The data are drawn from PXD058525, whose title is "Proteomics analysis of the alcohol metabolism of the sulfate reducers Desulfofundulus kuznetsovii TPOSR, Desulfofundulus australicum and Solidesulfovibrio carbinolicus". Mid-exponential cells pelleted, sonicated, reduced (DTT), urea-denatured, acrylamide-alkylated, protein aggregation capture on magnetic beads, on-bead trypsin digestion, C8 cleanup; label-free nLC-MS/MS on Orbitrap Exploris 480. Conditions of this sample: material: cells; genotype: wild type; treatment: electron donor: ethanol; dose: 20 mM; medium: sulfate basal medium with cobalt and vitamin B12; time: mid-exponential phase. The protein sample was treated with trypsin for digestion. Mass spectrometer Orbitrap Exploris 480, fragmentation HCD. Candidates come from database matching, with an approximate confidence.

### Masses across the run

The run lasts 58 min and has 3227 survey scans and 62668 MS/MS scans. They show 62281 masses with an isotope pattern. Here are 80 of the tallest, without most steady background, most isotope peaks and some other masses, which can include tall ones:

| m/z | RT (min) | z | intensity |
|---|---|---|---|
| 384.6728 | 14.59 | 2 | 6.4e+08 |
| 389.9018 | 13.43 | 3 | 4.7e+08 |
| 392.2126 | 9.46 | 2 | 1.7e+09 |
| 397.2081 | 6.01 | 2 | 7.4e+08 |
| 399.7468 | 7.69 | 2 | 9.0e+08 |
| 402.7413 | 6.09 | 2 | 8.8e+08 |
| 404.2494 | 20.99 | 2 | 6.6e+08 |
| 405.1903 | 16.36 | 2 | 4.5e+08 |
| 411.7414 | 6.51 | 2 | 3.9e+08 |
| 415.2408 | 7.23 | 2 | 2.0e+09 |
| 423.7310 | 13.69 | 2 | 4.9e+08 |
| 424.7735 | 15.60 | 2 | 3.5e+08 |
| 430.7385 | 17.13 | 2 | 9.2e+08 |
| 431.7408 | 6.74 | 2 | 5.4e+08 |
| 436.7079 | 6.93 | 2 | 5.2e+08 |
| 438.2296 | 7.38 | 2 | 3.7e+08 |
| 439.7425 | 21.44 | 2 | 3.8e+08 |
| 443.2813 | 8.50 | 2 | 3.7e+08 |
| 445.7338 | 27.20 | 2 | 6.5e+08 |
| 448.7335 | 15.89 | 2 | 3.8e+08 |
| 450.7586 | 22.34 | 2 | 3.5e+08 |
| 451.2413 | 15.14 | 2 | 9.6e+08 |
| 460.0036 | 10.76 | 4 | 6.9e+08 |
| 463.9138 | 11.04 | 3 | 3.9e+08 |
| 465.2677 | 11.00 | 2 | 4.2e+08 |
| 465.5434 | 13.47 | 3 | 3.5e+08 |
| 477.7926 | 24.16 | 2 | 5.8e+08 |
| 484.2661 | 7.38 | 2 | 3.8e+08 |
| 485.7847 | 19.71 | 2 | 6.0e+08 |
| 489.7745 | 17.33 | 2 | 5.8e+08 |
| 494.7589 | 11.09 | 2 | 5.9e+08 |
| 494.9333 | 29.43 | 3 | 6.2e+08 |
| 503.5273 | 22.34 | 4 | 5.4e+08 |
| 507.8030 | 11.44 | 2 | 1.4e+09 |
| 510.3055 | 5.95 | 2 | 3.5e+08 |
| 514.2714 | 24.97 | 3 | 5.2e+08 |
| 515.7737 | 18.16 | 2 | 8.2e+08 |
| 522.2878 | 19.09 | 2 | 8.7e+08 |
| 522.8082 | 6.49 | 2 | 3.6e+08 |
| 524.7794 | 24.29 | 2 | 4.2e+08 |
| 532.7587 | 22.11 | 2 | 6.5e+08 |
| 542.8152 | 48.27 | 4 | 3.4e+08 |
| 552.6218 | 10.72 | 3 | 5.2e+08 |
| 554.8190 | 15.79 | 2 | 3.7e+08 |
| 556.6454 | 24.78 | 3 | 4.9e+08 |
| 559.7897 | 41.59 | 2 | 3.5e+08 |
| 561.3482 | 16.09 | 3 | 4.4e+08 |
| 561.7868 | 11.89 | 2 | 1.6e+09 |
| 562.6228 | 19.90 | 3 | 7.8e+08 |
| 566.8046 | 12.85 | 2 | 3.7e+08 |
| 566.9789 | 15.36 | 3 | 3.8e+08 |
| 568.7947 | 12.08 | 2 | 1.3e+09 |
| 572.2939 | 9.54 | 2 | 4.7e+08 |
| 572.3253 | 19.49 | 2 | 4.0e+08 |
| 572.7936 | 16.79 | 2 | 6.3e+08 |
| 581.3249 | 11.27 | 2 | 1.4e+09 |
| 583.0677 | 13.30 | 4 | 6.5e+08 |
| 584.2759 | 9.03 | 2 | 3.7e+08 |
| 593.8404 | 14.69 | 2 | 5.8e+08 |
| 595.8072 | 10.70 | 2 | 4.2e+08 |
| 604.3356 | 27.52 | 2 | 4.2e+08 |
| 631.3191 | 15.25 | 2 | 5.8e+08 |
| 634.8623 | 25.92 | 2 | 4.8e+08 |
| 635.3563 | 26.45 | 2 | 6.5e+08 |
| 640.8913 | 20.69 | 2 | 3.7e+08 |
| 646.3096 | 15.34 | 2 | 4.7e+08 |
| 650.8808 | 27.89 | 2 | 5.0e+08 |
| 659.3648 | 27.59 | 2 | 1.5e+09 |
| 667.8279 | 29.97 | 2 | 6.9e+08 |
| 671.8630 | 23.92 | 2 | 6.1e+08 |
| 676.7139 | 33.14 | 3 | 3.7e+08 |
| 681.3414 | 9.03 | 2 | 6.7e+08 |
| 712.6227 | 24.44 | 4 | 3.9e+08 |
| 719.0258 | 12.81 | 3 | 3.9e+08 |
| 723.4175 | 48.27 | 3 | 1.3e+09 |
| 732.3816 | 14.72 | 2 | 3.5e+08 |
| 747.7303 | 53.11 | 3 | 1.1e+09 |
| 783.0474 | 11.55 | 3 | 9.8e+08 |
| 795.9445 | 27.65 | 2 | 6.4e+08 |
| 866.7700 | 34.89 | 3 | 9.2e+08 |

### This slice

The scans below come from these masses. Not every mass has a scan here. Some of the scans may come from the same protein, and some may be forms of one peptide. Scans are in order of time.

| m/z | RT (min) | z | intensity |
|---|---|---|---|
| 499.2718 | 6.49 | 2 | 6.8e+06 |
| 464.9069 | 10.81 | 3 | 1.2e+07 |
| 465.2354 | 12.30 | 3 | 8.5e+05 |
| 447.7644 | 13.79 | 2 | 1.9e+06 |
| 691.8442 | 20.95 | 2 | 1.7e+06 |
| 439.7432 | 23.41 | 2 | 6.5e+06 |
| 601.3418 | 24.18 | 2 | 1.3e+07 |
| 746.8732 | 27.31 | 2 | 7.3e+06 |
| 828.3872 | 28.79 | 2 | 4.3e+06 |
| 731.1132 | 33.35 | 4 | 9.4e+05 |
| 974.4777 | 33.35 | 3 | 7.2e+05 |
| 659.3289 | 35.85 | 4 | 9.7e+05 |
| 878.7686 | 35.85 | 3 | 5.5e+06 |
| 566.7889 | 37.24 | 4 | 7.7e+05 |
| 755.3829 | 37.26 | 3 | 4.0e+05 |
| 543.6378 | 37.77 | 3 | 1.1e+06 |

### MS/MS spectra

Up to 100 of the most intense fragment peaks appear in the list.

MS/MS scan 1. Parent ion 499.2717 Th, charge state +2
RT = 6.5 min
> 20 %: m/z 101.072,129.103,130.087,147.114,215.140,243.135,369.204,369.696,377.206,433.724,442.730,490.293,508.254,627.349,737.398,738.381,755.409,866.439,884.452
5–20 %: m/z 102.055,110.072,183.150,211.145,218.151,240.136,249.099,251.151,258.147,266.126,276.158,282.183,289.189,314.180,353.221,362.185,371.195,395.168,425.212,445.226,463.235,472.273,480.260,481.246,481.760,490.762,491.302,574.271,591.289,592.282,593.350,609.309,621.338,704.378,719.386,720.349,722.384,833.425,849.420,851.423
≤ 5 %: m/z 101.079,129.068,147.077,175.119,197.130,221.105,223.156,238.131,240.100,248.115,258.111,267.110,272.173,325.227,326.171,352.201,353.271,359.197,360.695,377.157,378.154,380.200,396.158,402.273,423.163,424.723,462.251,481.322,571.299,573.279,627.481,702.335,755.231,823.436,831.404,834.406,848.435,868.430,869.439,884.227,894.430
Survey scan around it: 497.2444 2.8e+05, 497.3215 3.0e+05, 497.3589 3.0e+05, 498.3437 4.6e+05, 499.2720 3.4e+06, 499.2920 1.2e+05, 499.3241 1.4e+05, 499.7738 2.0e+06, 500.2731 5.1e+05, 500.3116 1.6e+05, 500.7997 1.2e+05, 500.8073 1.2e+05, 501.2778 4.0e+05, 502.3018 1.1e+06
Interpreted peaks:
- 147.114: y1 +K
- 276.158: y2 +E
- 377.206: y3 +T
- 490.293: y4 +L
- 627.349: y5 +H
- 314.180: y5(2+)
- 755.409: y6 +Q
- 884.452: y7 +E
- 442.730: y7(2+)
- 243.135: b2 +IE
- 371.195: b3 +Q
- 508.254: b4 +H
- 621.338: b5 +L
- 722.384: b6 +T
- 851.423: b7 +E
- 129.103: y1-H2O
- 130.087: y1-NH3
- 258.147: y2-H2O
- 359.197: y3-H2O
- 472.273: y4-H2O
- 737.398: y6-H2O
- 738.381: y6-NH3
- 369.204: y6-H2O(2+)
- 369.696: y6-NH3(2+)
- 866.439: y7-H2O
- 433.724: y7-H2O(2+)
- 704.378: b6-H2O
- 833.425: b7-H2O
- 834.406: b7-NH3
- 215.140: a2
- 480.260: a4
- 823.436: a7
- 490.762: precursor-NH3(2+)
- 223.156: HL-CO internal
- 238.131: QH-CO internal
- 240.100: EQ-H2O internal
- 251.151: HL internal
- 258.111: EQ internal
- 266.126: QH internal
- 352.201: HLT internal
- 377.157: EQH-H2O internal
- 395.168: EQH internal
- 481.246: HLTE internal
- 101.072: immonium Q
- 102.055: immonium E
- 110.072: immonium H
Possible peptides:
  IEQHLTEK [99%]

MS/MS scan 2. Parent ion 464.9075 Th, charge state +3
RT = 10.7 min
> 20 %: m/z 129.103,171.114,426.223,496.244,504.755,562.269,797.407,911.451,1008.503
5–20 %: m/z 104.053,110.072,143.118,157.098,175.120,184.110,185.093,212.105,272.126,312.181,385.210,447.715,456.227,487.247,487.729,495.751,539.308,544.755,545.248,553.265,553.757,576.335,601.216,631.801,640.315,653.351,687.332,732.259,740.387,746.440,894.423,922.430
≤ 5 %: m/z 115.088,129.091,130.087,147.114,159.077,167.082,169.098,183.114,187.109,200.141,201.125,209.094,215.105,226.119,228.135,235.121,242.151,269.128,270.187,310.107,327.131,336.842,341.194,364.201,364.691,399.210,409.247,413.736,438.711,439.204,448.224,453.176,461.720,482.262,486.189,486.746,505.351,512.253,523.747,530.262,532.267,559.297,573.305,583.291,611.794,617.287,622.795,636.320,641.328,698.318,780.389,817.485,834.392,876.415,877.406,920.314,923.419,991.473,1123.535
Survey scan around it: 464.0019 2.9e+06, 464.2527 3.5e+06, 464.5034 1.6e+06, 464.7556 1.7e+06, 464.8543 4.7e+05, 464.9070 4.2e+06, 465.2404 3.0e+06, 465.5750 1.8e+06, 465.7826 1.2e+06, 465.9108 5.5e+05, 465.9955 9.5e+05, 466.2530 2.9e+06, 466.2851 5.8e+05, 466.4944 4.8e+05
Interpreted peaks:
- 175.120: y1 +R
- 312.181: y2 +H
- 426.223: y3 +N
- 539.308: y4 +I
- 653.351: y5 +N
- 740.387: y6 +S
- 797.407: y7 +G
- 399.210: y7(2+)
- 911.451: y8 +N
- 456.227: y8(2+)
- 1008.503: y9 +P
- 504.755: y9(2+)
- 1123.535: y10 +D
- 562.269: y10(2+)
- 640.315: y12(2+) +GV
- 171.114: b2 +IG
- 385.210: b4 +VD
- 482.262: b5 +P
- 636.320: y5-NH3
- 894.423: y8-NH3
- 447.715: y8-NH3(2+)
- 991.473: y9-NH3
- 495.751: y9-H2O(2+)
- 496.244: y9-NH3(2+)
- 553.265: y10-H2O(2+)
- 553.757: y10-NH3(2+)
- 631.801: y12-NH3(2+)
- 143.118: a2
- 129.103: GV-CO internal
- 157.098: GV internal
- 184.110: PN-CO internal
- 187.109: VD-CO internal
- 200.141: NI-CO internal
- 212.105: PN internal
- 215.105: VD internal
- 228.135: NI internal
- 269.128: PNG internal
- 272.126: GVD internal
- 327.131: DPN internal
- 583.291: PNGSNI internal
- 110.072: immonium H
Possible peptides:
  IGVDPNGSNINHR [99%]

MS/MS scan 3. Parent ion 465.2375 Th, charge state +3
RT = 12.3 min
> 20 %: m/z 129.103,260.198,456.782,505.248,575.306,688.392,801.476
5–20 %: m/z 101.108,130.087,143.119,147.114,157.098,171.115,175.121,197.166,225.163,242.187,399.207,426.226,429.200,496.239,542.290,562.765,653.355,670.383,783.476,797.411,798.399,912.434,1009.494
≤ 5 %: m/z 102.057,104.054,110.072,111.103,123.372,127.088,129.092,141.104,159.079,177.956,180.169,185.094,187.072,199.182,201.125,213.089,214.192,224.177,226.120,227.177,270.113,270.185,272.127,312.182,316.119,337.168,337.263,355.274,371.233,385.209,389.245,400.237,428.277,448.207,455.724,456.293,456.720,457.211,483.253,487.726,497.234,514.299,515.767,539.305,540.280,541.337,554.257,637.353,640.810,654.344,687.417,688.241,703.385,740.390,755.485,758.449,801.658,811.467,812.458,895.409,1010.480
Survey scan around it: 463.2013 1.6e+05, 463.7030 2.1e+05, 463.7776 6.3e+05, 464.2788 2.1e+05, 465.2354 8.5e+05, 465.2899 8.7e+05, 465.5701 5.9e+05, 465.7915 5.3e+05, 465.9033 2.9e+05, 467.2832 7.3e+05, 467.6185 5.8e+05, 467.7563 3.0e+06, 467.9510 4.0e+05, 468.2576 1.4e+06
Against scan 2, the neutral mass is about 0.99 Da heavier. Shared peaks include scan 2's y1, y2, y3, y4, y5, y6, y7 and y7(2+). Shifted by that mass, divided by the ion's charge: that scan's y8 to 912.434, y8(2+) to 456.720, y9 to 1009.494, y9(2+) to 505.248, y10(2+) to 562.765.
Interpreted peaks:
- 175.121: y1 +R
- 312.182: y2 +H
- 426.226: y3 +N
- 539.305: y4 +I
- 653.355: y5 +N
- 740.390: y6 +S
- 797.411: y7 +G
- 399.207: y7(2+)
- 912.434: y8 +N[Deamidated]
- 456.720: y8(2+)
- 1009.494: y9 +P
- 505.248: y9(2+)
- 562.765: y10(2+) +D
- 640.810: y12(2+) +GV
- 171.115: b2 +IG
- 270.185: b3 +V
- 385.209: b4 +D
- 895.409: y8-NH3
- 448.207: y8-NH3(2+)
- 496.239: y9-H2O(2+)
- 554.257: y10-NH3(2+)
- 143.119: a2
- 242.187: a3
- 270.113: PN[Deamidated]G internal
- 272.127: GVD internal
- 110.072: immonium H
Possible peptides:
  IGVDPN[Deamidated]GSNINHR [99%]

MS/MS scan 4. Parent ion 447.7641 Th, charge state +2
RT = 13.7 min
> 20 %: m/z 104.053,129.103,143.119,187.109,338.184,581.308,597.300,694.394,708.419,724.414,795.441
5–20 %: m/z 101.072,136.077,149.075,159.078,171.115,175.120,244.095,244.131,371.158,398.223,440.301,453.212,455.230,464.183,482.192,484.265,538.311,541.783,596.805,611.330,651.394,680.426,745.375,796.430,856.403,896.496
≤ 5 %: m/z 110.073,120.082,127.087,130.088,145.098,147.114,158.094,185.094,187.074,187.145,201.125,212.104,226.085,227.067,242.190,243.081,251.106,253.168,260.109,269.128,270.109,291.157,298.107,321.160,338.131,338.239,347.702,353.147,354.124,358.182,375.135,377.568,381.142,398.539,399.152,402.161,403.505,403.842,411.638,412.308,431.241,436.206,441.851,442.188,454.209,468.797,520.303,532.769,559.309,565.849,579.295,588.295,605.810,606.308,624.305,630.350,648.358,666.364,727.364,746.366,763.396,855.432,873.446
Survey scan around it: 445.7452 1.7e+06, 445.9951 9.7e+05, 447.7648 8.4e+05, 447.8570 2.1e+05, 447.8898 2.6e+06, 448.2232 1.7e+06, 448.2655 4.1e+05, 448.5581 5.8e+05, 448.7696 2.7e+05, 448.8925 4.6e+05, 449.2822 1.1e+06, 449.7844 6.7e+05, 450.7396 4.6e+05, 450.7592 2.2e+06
Interpreted peaks:
- 187.109: y2 +PA
- 244.131: y3 +G
- 455.230: y6 +PGG
- 611.330: y7 +R
- 724.414: y8 +I
- 171.115: b2 +GL
- 440.301: b4 +IR
- 651.394: b7 +PGG
- 708.419: b8 +G
- 143.119: a2
- 412.308: a4
- 680.426: a8
- 212.104: PGG internal
- 269.128: PGGG internal
Possible peptides:
  GLIRPGGGPA [98%]
Probable second peptide in the scan: MQDATTLKDYR [z=3] - y1 175.120, b2 260.109, y2 338.184, b3 375.135, y3 453.212, y4 581.308, y5 694.394, y6 795.441, y7 896.496

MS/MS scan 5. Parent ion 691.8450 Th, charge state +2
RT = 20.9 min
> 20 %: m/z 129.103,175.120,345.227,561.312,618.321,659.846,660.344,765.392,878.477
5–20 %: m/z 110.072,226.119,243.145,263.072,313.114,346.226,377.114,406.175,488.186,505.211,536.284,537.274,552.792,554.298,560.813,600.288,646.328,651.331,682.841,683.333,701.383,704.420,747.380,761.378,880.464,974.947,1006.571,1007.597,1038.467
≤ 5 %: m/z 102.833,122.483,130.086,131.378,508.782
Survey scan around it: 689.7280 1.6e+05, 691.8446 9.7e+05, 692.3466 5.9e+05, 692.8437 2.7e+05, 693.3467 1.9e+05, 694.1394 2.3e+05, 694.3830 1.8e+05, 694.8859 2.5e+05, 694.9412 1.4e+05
Interpreted peaks:
- 175.120: y1 +R
- 345.227: y3 +GL
- 561.312: y5 +TD
- 618.321: y6 +G
- 765.392: y7 +F
- 878.477: y8 +L
- 1006.571: y9 +K
- 560.813: y10(2+) +N
- 263.072: b2 +M[Oxidation]D
- 377.114: b3 +N
- 505.211: b4 +K
- 1038.467: b9
- 747.380: y7-H2O
- 313.114: b3-CH4SO
- 488.186: b4-NH3
- 554.298: b5-CH4SO
- 600.288: b5-H2O
- 659.846: precursor-CH4SO(2+)
- 682.841: precursor-H2O(2+)
- 683.333: precursor-NH3(2+)
- 243.145: NK internal
- 660.344: precursor-CH4SO(2+) isotope
Possible peptides:
  M[Oxidation]DNKLFGTDGLR [99%]

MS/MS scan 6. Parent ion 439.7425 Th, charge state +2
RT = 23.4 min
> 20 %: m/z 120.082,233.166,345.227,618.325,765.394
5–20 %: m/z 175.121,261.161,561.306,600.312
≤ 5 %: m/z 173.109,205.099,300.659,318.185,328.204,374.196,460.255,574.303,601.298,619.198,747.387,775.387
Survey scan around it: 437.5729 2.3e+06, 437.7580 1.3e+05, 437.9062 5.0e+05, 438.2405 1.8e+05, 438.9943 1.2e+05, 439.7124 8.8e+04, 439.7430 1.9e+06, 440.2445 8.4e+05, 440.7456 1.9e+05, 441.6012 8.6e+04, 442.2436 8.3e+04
Against scan 5, this peptide measures about 504.21 Da lighter. Shared peaks include that scan's y1, y3, y5, y6 and y7.
Interpreted peaks:
- 175.121: y1 +R
- 345.227: y3 +GL
- 460.255: y4 +D
- 561.306: y5 +T
- 618.325: y6 +G
- 765.394: y7 +F
- 261.161: b2 +LF
- 318.185: b3 +G
- 328.204: y3-NH3
- 600.312: y6-H2O
- 601.298: y6-NH3
- 300.659: y6-H2O(2+)
- 747.387: y7-H2O
- 374.196: y7-H2O(2+)
- 233.166: a2
- 205.099: FG internal
- 120.082: immonium F
Possible peptides:
  LFGTDGLR [99%]

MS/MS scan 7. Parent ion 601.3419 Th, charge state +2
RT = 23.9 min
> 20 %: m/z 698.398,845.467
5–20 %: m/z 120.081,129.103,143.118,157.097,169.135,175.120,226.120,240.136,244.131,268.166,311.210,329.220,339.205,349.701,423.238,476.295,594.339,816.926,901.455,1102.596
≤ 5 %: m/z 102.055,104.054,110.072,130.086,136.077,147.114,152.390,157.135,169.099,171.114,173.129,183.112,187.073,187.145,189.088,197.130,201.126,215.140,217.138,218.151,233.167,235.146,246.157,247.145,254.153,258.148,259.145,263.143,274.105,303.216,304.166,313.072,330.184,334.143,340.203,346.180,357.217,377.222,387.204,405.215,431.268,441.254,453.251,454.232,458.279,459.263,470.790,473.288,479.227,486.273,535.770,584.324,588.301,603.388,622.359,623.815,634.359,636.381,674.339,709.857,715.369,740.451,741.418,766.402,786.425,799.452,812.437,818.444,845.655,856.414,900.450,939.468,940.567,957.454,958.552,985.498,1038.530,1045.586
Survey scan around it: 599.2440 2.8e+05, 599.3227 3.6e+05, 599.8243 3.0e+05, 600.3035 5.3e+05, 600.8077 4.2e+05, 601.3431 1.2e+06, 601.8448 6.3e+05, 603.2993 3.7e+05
Interpreted peaks:
- 175.120: y1 +R
- 246.157: y2 +A
- 473.288: y4 +QV
- 698.398: y6 +PQ
- 349.701: y6(2+)
- 845.467: y7 +F
- 423.238: y7(2+)
- 958.552: y8 +L
- 1045.586: y9 +S
- 157.097: b2 +VG
- 244.131: b3 +S
- 357.217: b4 +L
- 584.324: y5-NH3
- 226.120: b3-H2O
- 339.205: b4-H2O
- 486.273: b5-H2O
- 129.103: a2
- 329.220: a4
- 143.118: VA-CO internal
- 171.114: VA internal
- 173.129: SL-CO internal
- 183.112: SL-H2O internal
- 201.126: SL internal
- 240.136: GSL-H2O internal
- 258.148: GSL internal
- 405.215: GSLF internal
- 453.251: PQQV internal
- 120.081: immonium F
Possible peptides:
  VGSLFPQQVAR [99%]

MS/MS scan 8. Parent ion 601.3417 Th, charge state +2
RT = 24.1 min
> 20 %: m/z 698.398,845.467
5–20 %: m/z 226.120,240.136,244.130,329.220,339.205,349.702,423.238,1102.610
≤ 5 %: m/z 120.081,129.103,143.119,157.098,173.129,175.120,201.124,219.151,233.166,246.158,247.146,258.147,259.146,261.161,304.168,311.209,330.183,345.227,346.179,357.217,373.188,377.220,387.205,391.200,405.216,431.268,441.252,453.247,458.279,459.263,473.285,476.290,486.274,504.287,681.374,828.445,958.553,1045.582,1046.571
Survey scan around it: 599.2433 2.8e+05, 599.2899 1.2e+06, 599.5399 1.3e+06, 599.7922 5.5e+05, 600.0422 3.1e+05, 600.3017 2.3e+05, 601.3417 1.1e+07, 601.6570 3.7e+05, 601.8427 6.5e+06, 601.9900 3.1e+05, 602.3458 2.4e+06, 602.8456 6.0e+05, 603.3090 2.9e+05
Same precursor as scan 7 and at about the same time. The peaks in common include that scan's y2, y4, y6, y6(2+), y7, y7(2+), y8 and y9.
Interpreted peaks:
- 175.120: y1 +R
- 246.158: y2 +A
- 345.227: y3 +V
- 473.285: y4 +Q
- 698.398: y6 +PQ
- 349.702: y6(2+)
- 845.467: y7 +F
- 423.238: y7(2+)
- 958.553: y8 +L
- 1045.582: y9 +S
- 1102.610: y10 +G
- 157.098: b2 +VG
- 244.130: b3 +S
- 357.217: b4 +L
- 504.287: b5 +F
- 681.374: y6-NH3
- 828.445: y7-NH3
- 226.120: b3-H2O
- 339.205: b4-H2O
- 486.274: b5-H2O
- 129.103: a2
- 329.220: a4
- 476.290: a5
- 173.129: SL-CO internal
- 201.124: SL internal
- 233.166: LF-CO internal
- 240.136: GSL-H2O internal
- 258.147: GSL internal
- 261.161: LF internal
- 373.188: FPQ internal
- 405.216: GSLF internal
- 453.247: PQQV internal
- 120.081: immonium F
Possible peptides:
  VGSLFPQQVAR [99%]

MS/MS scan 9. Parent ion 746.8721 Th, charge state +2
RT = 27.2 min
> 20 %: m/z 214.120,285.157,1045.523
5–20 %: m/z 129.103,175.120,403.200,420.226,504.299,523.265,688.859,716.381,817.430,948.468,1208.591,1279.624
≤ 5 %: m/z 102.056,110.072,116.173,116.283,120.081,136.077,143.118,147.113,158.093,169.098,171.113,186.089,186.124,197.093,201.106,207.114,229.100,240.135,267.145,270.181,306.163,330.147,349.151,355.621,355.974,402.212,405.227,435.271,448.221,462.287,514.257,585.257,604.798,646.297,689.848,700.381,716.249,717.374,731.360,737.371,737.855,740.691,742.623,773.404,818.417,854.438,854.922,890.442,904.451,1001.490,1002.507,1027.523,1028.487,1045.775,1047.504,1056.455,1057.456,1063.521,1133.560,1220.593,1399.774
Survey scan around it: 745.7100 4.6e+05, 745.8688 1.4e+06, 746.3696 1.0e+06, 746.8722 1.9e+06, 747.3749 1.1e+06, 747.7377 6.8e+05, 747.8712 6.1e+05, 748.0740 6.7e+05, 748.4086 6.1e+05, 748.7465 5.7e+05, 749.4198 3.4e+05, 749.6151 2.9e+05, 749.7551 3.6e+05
Interpreted peaks:
- 175.120: y1 +R
- 306.163: y2 +M
- 405.227: y3 +V
- 504.299: y4 +V
- 716.381: y6 +PD
- 817.430: y7 +T
- 948.468: y8 +M
- 1045.523: y9 +P
- 523.265: y9(2+)
- 1208.591: y10 +Y
- 604.798: y10(2+)
- 1279.624: y11 +A
- 214.120: b2 +VN
- 285.157: b3 +A
- 448.221: b4 +Y
- 158.093: y1-NH3
- 1028.487: y9-NH3
- 514.257: y9-H2O(2+)
- 197.093: b2-NH3
- 267.145: b3-H2O
- 186.124: a2
- 420.226: a4
- 186.089: NA internal
- 201.106: PM-CO internal
- 229.100: PM internal
- 330.147: PMT internal
- 349.151: NAY internal
- 136.077: immonium Y
Possible peptides:
  VNAYPMTPDVVMR [99%]

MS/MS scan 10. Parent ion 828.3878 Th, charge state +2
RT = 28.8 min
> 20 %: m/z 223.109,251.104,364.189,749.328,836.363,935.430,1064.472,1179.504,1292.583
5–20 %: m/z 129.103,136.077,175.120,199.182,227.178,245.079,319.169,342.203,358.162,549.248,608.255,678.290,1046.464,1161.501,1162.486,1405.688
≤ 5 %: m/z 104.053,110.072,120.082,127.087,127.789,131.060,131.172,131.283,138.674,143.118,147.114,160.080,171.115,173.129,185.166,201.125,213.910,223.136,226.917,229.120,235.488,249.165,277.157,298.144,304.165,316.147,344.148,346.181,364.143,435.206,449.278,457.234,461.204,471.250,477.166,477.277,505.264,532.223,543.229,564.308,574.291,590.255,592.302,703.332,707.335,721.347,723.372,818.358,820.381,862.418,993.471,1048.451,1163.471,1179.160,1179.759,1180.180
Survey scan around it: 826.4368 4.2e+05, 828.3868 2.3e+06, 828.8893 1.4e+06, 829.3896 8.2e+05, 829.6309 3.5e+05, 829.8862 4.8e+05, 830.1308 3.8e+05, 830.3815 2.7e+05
Interpreted peaks:
- 175.120: y1 +R
- 304.165: y2 +E
- 435.206: y3 +M
- 549.248: y4 +N
- 678.290: y5 +E
- 749.328: y6 +A
- 836.363: y7 +S
- 935.430: y8 +V
- 1064.472: y9 +E
- 1179.504: y10 +D
- 590.255: y10(2+)
- 1292.583: y11 +I
- 1405.688: y12 +L
- 703.332: y12(2+)
- 251.104: b2 +SY
- 364.189: b3 +L
- 477.277: b4 +I
- 592.302: b5 +D
- 721.347: b6 +E
- 532.223: y4-NH3
- 818.358: y7-H2O
- 1046.464: y9-H2O
- 1161.501: y10-H2O
- 1162.486: y10-NH3
- 346.181: b3-H2O
- 574.291: b5-H2O
- 223.109: a2
- 449.278: a4
- 564.308: a5
- 199.182: LI-CO internal
- 201.125: ID-CO internal
- 227.178: LI internal
- 229.120: ID internal
- 245.079: DE internal
- 277.157: YL internal
- 342.203: LID internal
- 344.148: DEV internal
- 358.162: IDE internal
- 457.234: IDEV internal
- 471.250: LIDE internal
- 104.053: immonium M
- 136.077: immonium Y
Possible peptides:
  SYLIDEVSAENMER [99%]

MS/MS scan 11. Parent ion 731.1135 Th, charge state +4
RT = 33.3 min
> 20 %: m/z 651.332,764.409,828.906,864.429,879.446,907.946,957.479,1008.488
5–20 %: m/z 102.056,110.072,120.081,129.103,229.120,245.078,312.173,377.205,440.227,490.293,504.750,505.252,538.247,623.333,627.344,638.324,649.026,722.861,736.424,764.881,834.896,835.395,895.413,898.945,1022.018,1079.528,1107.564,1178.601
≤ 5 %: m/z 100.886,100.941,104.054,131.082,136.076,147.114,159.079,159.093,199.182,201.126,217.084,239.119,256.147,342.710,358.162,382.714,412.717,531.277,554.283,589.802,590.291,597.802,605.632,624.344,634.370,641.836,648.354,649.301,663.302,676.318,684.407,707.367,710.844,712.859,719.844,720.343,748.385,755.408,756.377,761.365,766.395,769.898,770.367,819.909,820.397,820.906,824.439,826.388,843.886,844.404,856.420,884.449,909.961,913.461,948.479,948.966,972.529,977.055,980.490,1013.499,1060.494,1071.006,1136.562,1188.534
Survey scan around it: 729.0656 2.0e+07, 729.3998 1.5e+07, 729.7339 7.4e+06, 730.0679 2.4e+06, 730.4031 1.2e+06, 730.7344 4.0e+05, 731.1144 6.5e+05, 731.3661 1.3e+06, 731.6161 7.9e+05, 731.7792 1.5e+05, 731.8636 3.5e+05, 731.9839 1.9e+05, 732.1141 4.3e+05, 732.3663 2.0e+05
Relative to scan 1, the neutral mass is about 1923.90 Da heavier. Shared peaks include scan 1's y1, y3, y4, y5, y6 and y7.
Interpreted peaks:
- 147.114: y1 +K
- 377.205: y3 +TE
- 490.293: y4 +L
- 627.344: y5 +H
- 755.408: y6 +Q
- 884.449: y7 +E
- 641.836: y10(2+) +ERI
- 707.367: y11(2+) +M
- 828.906: y13(2+) +EN
- 864.429: y14(2+) +A
- 907.946: y15(2+) +S
- 605.632: y15(3+)
- 957.479: y16(2+) +V
- 1022.018: y17(2+) +E
- 1079.528: y18(2+) +D
- 538.247: b4
- 651.332: b5 +L
- 764.409: b6 +I
- 382.714: b6(2+)
- 879.446: b7 +D
- 440.227: b7(2+)
- 1008.488: b8 +E
- 504.750: b8(2+)
- 1107.564: b9 +V
- 554.283: b9(2+)
- 597.802: b10(2+) +S
- 129.103: y1-H2O
- 819.909: y13-H2O(2+)
- 820.397: y13-NH3(2+)
- 898.945: y15-H2O(2+)
- 948.479: y16-H2O(2+)
- 948.966: y16-NH3(2+)
- 1013.499: y17-NH3(2+)
- 1071.006: y18-NH3(2+)
- 358.162: b3-NH3
- 736.424: a6
- 980.490: a8
- 131.082: SA-CO internal
- 159.079: SA internal
- 201.126: ID-CO internal
- 217.084: DE-CO internal
- 229.120: ID internal
- 245.078: DE internal
- 102.056: immonium E
- 104.054: immonium M
- 110.072: immonium H
- 136.076: immonium Y
- 505.252: b8(2+) isotope
- 820.906: y13-NH3(2+) isotope
Possible peptides:
  MRSYLIDEVSAENMERIEQHLTEK [99%]

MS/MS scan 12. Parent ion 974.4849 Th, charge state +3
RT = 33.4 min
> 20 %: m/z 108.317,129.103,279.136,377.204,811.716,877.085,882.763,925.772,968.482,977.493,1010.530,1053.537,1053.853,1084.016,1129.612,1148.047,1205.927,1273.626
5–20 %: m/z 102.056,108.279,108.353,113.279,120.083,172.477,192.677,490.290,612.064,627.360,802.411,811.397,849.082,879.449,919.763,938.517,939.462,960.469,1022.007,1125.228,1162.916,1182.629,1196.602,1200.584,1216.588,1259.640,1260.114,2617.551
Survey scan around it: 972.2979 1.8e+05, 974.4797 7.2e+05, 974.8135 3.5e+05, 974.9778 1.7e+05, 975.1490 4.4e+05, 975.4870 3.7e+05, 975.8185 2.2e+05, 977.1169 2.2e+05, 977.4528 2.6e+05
The same neutral mass as scan 11, at another charge and at about the same time. The peaks in common include that scan's b7, y3, y4 and y17(2+).
Interpreted peaks:
- 377.204: y3 +TEK
- 490.290: y4 +L
- 627.360: y5 +H
- 1022.007: y17(2+)
- 879.449: b7
- 1084.016: b18(2+)
- 1148.047: b19(2+) +Q
- 1216.588: b20(2+) +H
- 129.103: y1-H2O
- 968.482: precursor-H2O(3+)
- 102.056: immonium E
Possible peptides:
  MRSYLIDEVSAENMERIEQHLTEK [60%]
  other [40%]

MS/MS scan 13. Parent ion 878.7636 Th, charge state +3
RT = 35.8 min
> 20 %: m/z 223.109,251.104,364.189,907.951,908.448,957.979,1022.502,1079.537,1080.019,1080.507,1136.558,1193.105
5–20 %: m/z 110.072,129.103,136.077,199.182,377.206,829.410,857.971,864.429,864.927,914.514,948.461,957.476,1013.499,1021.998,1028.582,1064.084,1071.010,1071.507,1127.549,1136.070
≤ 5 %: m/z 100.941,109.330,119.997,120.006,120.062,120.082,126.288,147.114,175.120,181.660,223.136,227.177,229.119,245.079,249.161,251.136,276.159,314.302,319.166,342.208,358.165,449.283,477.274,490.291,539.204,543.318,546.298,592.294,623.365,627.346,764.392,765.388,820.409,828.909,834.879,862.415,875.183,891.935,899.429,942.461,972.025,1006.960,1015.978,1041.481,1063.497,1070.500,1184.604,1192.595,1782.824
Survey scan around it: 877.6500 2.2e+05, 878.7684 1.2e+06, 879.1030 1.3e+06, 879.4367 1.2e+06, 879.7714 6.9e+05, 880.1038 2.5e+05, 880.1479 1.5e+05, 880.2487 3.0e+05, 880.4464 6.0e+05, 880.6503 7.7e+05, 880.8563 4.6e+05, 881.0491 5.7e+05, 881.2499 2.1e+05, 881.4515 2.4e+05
Compared with scan 11, the neutral mass is about 287.16 Da lighter. Recurring here: that scan's y3, y4, y5, y13(2+), y14(2+), y15(2+), y16(2+) and y17(2+). Shifted by that mass: scan 11's b7 to 592.294 (b5 here), b9 to 820.409 (b7 here).
Interpreted peaks:
- 147.114: y1 +K
- 276.159: y2 +E
- 377.206: y3 +T
- 490.291: y4 +L
- 627.346: y5 +H
- 764.392: y12(2+)
- 828.909: y13(2+) +E
- 864.429: y14(2+) +A
- 907.951: y15(2+) +S
- 957.476: y16(2+) +V
- 1021.998: y17(2+) +E
- 1136.070: y19(2+) +ID
- 1192.595: y20(2+) +L
- 251.104: b2 +SY
- 364.189: b3 +L
- 477.274: b4 +I
- 592.294: b5 +D
- 820.409: b7 +EV
- 129.103: y1-H2O
- 899.429: y15-NH3(2+)
- 948.461: y16-H2O(2+)
- 1013.499: y17-NH3(2+)
- 1070.500: y18-H2O(2+)
- 1071.010: y18-NH3(2+)
- 1127.549: y19-NH3(2+)
- 223.109: a2
- 358.165: IDE internal
- 110.072: immonium H
- 136.077: immonium Y
- 864.927: y14(2+) isotope
- 908.448: y15(2+) isotope
- 957.979: y16(2+) isotope
- 1071.507: y18-NH3(2+) isotope
Possible peptides:
  SYLIDEVSAENMERIEQHLTEK [99%]

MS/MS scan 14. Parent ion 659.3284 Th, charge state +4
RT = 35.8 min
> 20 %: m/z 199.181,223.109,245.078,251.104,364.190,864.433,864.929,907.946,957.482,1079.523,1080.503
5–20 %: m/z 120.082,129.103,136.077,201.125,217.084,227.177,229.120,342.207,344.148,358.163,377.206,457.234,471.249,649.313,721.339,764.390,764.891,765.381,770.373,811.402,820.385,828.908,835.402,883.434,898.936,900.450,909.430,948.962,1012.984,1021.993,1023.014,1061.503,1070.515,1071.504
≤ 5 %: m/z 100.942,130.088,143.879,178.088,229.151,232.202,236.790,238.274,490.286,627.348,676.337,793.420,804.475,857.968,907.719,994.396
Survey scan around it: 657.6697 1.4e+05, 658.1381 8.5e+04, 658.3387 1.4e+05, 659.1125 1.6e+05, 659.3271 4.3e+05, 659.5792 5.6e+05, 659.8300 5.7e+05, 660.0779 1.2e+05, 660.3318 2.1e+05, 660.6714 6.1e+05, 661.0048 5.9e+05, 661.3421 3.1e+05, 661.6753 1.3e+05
The same neutral mass as scan 13, in a different charge state and at about the same time. Recurring here: scan 13's y4, y5, y12(2+), y13(2+), y14(2+), y15(2+), y16(2+) and y17(2+).
Interpreted peaks:
- 377.206: y3 +TEK
- 490.286: y4 +L
- 627.348: y5 +H
- 764.390: y12(2+)
- 828.908: y13(2+) +E
- 864.433: y14(2+) +A
- 907.946: y15(2+) +S
- 957.482: y16(2+) +V
- 1021.993: y17(2+) +E
- 1079.523: y18(2+) +D
- 251.104: b2 +SY
- 364.190: b3 +L
- 721.339: b6 +IDE
- 129.103: y1-H2O
- 130.088: y1-NH3
- 820.385: y13-NH3(2+)
- 898.936: y15-H2O(2+)
- 948.962: y16-NH3(2+)
- 1012.984: y17-H2O(2+)
- 1070.515: y18-H2O(2+)
- 223.109: a2
- 199.181: LI-CO internal
- 201.125: ID-CO internal
- 217.084: DE-CO internal
- 227.177: LI internal
- 229.120: ID internal
- 245.078: DE internal
- 342.207: LID internal
- 344.148: DEV internal
- 358.163: IDE internal
- 457.234: IDEV internal
- 471.249: LIDE internal
- 136.077: immonium Y
- 764.891: y12(2+) isotope
- 864.929: y14(2+) isotope
Possible peptides:
  SYLIDEVSAENMERIEQHLTEK [99%]

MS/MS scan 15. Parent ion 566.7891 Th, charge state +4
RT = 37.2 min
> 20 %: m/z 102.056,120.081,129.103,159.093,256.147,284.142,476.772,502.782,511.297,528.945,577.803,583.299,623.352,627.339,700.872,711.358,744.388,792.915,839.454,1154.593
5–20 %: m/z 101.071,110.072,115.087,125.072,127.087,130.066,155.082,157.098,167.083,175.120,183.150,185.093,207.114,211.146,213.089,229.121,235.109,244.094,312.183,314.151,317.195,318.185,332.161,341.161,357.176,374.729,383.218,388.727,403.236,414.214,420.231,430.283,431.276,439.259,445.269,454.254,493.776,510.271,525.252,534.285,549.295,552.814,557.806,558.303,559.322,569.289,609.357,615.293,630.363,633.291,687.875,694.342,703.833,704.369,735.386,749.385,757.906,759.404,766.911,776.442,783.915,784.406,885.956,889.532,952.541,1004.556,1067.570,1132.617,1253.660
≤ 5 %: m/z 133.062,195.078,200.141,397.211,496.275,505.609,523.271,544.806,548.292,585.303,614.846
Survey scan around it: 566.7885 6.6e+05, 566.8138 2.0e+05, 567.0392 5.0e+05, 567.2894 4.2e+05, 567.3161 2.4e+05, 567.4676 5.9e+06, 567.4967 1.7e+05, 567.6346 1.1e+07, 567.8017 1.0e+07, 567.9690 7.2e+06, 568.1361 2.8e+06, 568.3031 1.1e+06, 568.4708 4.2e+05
Interpreted peaks:
- 175.120: y1 +R
- 317.195: y3 +AA
- 430.283: y4 +I
- 559.322: y5 +E
- 630.363: y6 +A
- 759.404: y7 +E
- 703.833: b12(2+)
- 102.056: immonium E
- 110.072: immonium H
- 120.081: immonium F
Possible peptides:
  FFDHMGFKLPDAVEAEIAAR [90%]

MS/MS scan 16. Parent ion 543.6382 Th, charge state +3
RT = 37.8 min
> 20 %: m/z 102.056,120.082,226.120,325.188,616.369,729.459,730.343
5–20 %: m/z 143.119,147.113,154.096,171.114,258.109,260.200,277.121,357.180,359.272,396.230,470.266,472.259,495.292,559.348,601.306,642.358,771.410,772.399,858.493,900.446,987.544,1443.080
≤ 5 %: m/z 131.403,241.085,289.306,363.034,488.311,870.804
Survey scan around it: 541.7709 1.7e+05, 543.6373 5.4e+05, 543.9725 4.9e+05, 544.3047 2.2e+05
Interpreted peaks:
- 147.113: y1 +K
- 260.200: y2 +I
- 359.272: y3 +V
- 488.311: y4 +E
- 559.348: y5 +A
- 616.369: y6 +G
- 729.459: y7 +L
- 858.493: y8 +E
- 987.544: y9 +E
- 171.114: b2 +VA
- 396.230: b4 +PQ
- 495.292: b5 +V
- 642.358: b6 +F
- 771.410: b7 +E
- 900.446: b8 +E
- 143.119: a2
- 226.120: PQ internal
- 258.109: GAE internal
- 277.121: FE internal
- 325.188: PQV internal
- 357.180: GAEV internal
- 472.259: PQVF internal
- 601.306: PQVFE internal
- 730.343: PQVFEE internal
- 102.056: immonium E
- 120.082: immonium F
Possible peptides:
  VAPQVFEELGAEVIK [99%]

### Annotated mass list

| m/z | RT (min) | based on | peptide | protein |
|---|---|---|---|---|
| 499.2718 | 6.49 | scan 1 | IEQHLTEK | Uncharacterized protein (A0A4P6HS40) |
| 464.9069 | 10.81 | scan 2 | IGVDPNGSNINHR | glmM |
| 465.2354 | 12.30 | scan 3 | IGVDPN[Deamidated]GSNINHR | glmM |
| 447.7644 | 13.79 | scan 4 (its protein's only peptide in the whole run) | GLIRPGGGPA | Glycosyltransferase (A0A4P6I275) (rests on one peptide) |
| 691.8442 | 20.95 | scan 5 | M[Oxidation]DNKLFGTDGLR | glmM |
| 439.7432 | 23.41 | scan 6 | LFGTDGLR | glmM |
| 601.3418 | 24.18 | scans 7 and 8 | VGSLFPQQVAR | glmM |
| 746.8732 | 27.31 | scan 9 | VNAYPMTPDVVMR | glmM |
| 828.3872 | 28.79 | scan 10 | SYLIDEVSAENMER | Uncharacterized protein (A0A4P6HS40) |
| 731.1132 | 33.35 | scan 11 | MRSYLIDEVSAENMERIEQHLTEK | Uncharacterized protein (A0A4P6HS40) |
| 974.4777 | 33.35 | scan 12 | MRSYLIDEVSAENMERIEQHLTEK (uncertain) | Uncharacterized protein (A0A4P6HS40), if the peptide is right |
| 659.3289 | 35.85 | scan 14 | SYLIDEVSAENMERIEQHLTEK | Uncharacterized protein (A0A4P6HS40) |
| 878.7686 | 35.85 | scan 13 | SYLIDEVSAENMERIEQHLTEK | Uncharacterized protein (A0A4P6HS40) |
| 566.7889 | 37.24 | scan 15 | FFDHMGFKLPDAVEAEIAAR | glmM |
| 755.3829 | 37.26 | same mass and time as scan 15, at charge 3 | FFDHMGFKLPDAVEAEIAAR | glmM |
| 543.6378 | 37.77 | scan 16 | VAPQVFEELGAEVIK | glmM |

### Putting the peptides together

- Scans 1, 10, 11, 13 and 14: 4 peptides of Uncharacterized protein (C3Y92_13370, A0A4P6HS40, Solidesulfovibrio carbinolicus). These scans cover residues 1-24 of its 111 residues. Scan 12 may belong here too.
- Scans 2, 3, 5, 6, 7, 8, 9, 15 and 16: 7 peptides of Phosphoglucosamine mutase (glmM, A0A4P6HRG0, Solidesulfovibrio carbinolicus). These scans cover residues 1-12, 15-27, 113-132 and 192-230 of its 450 residues.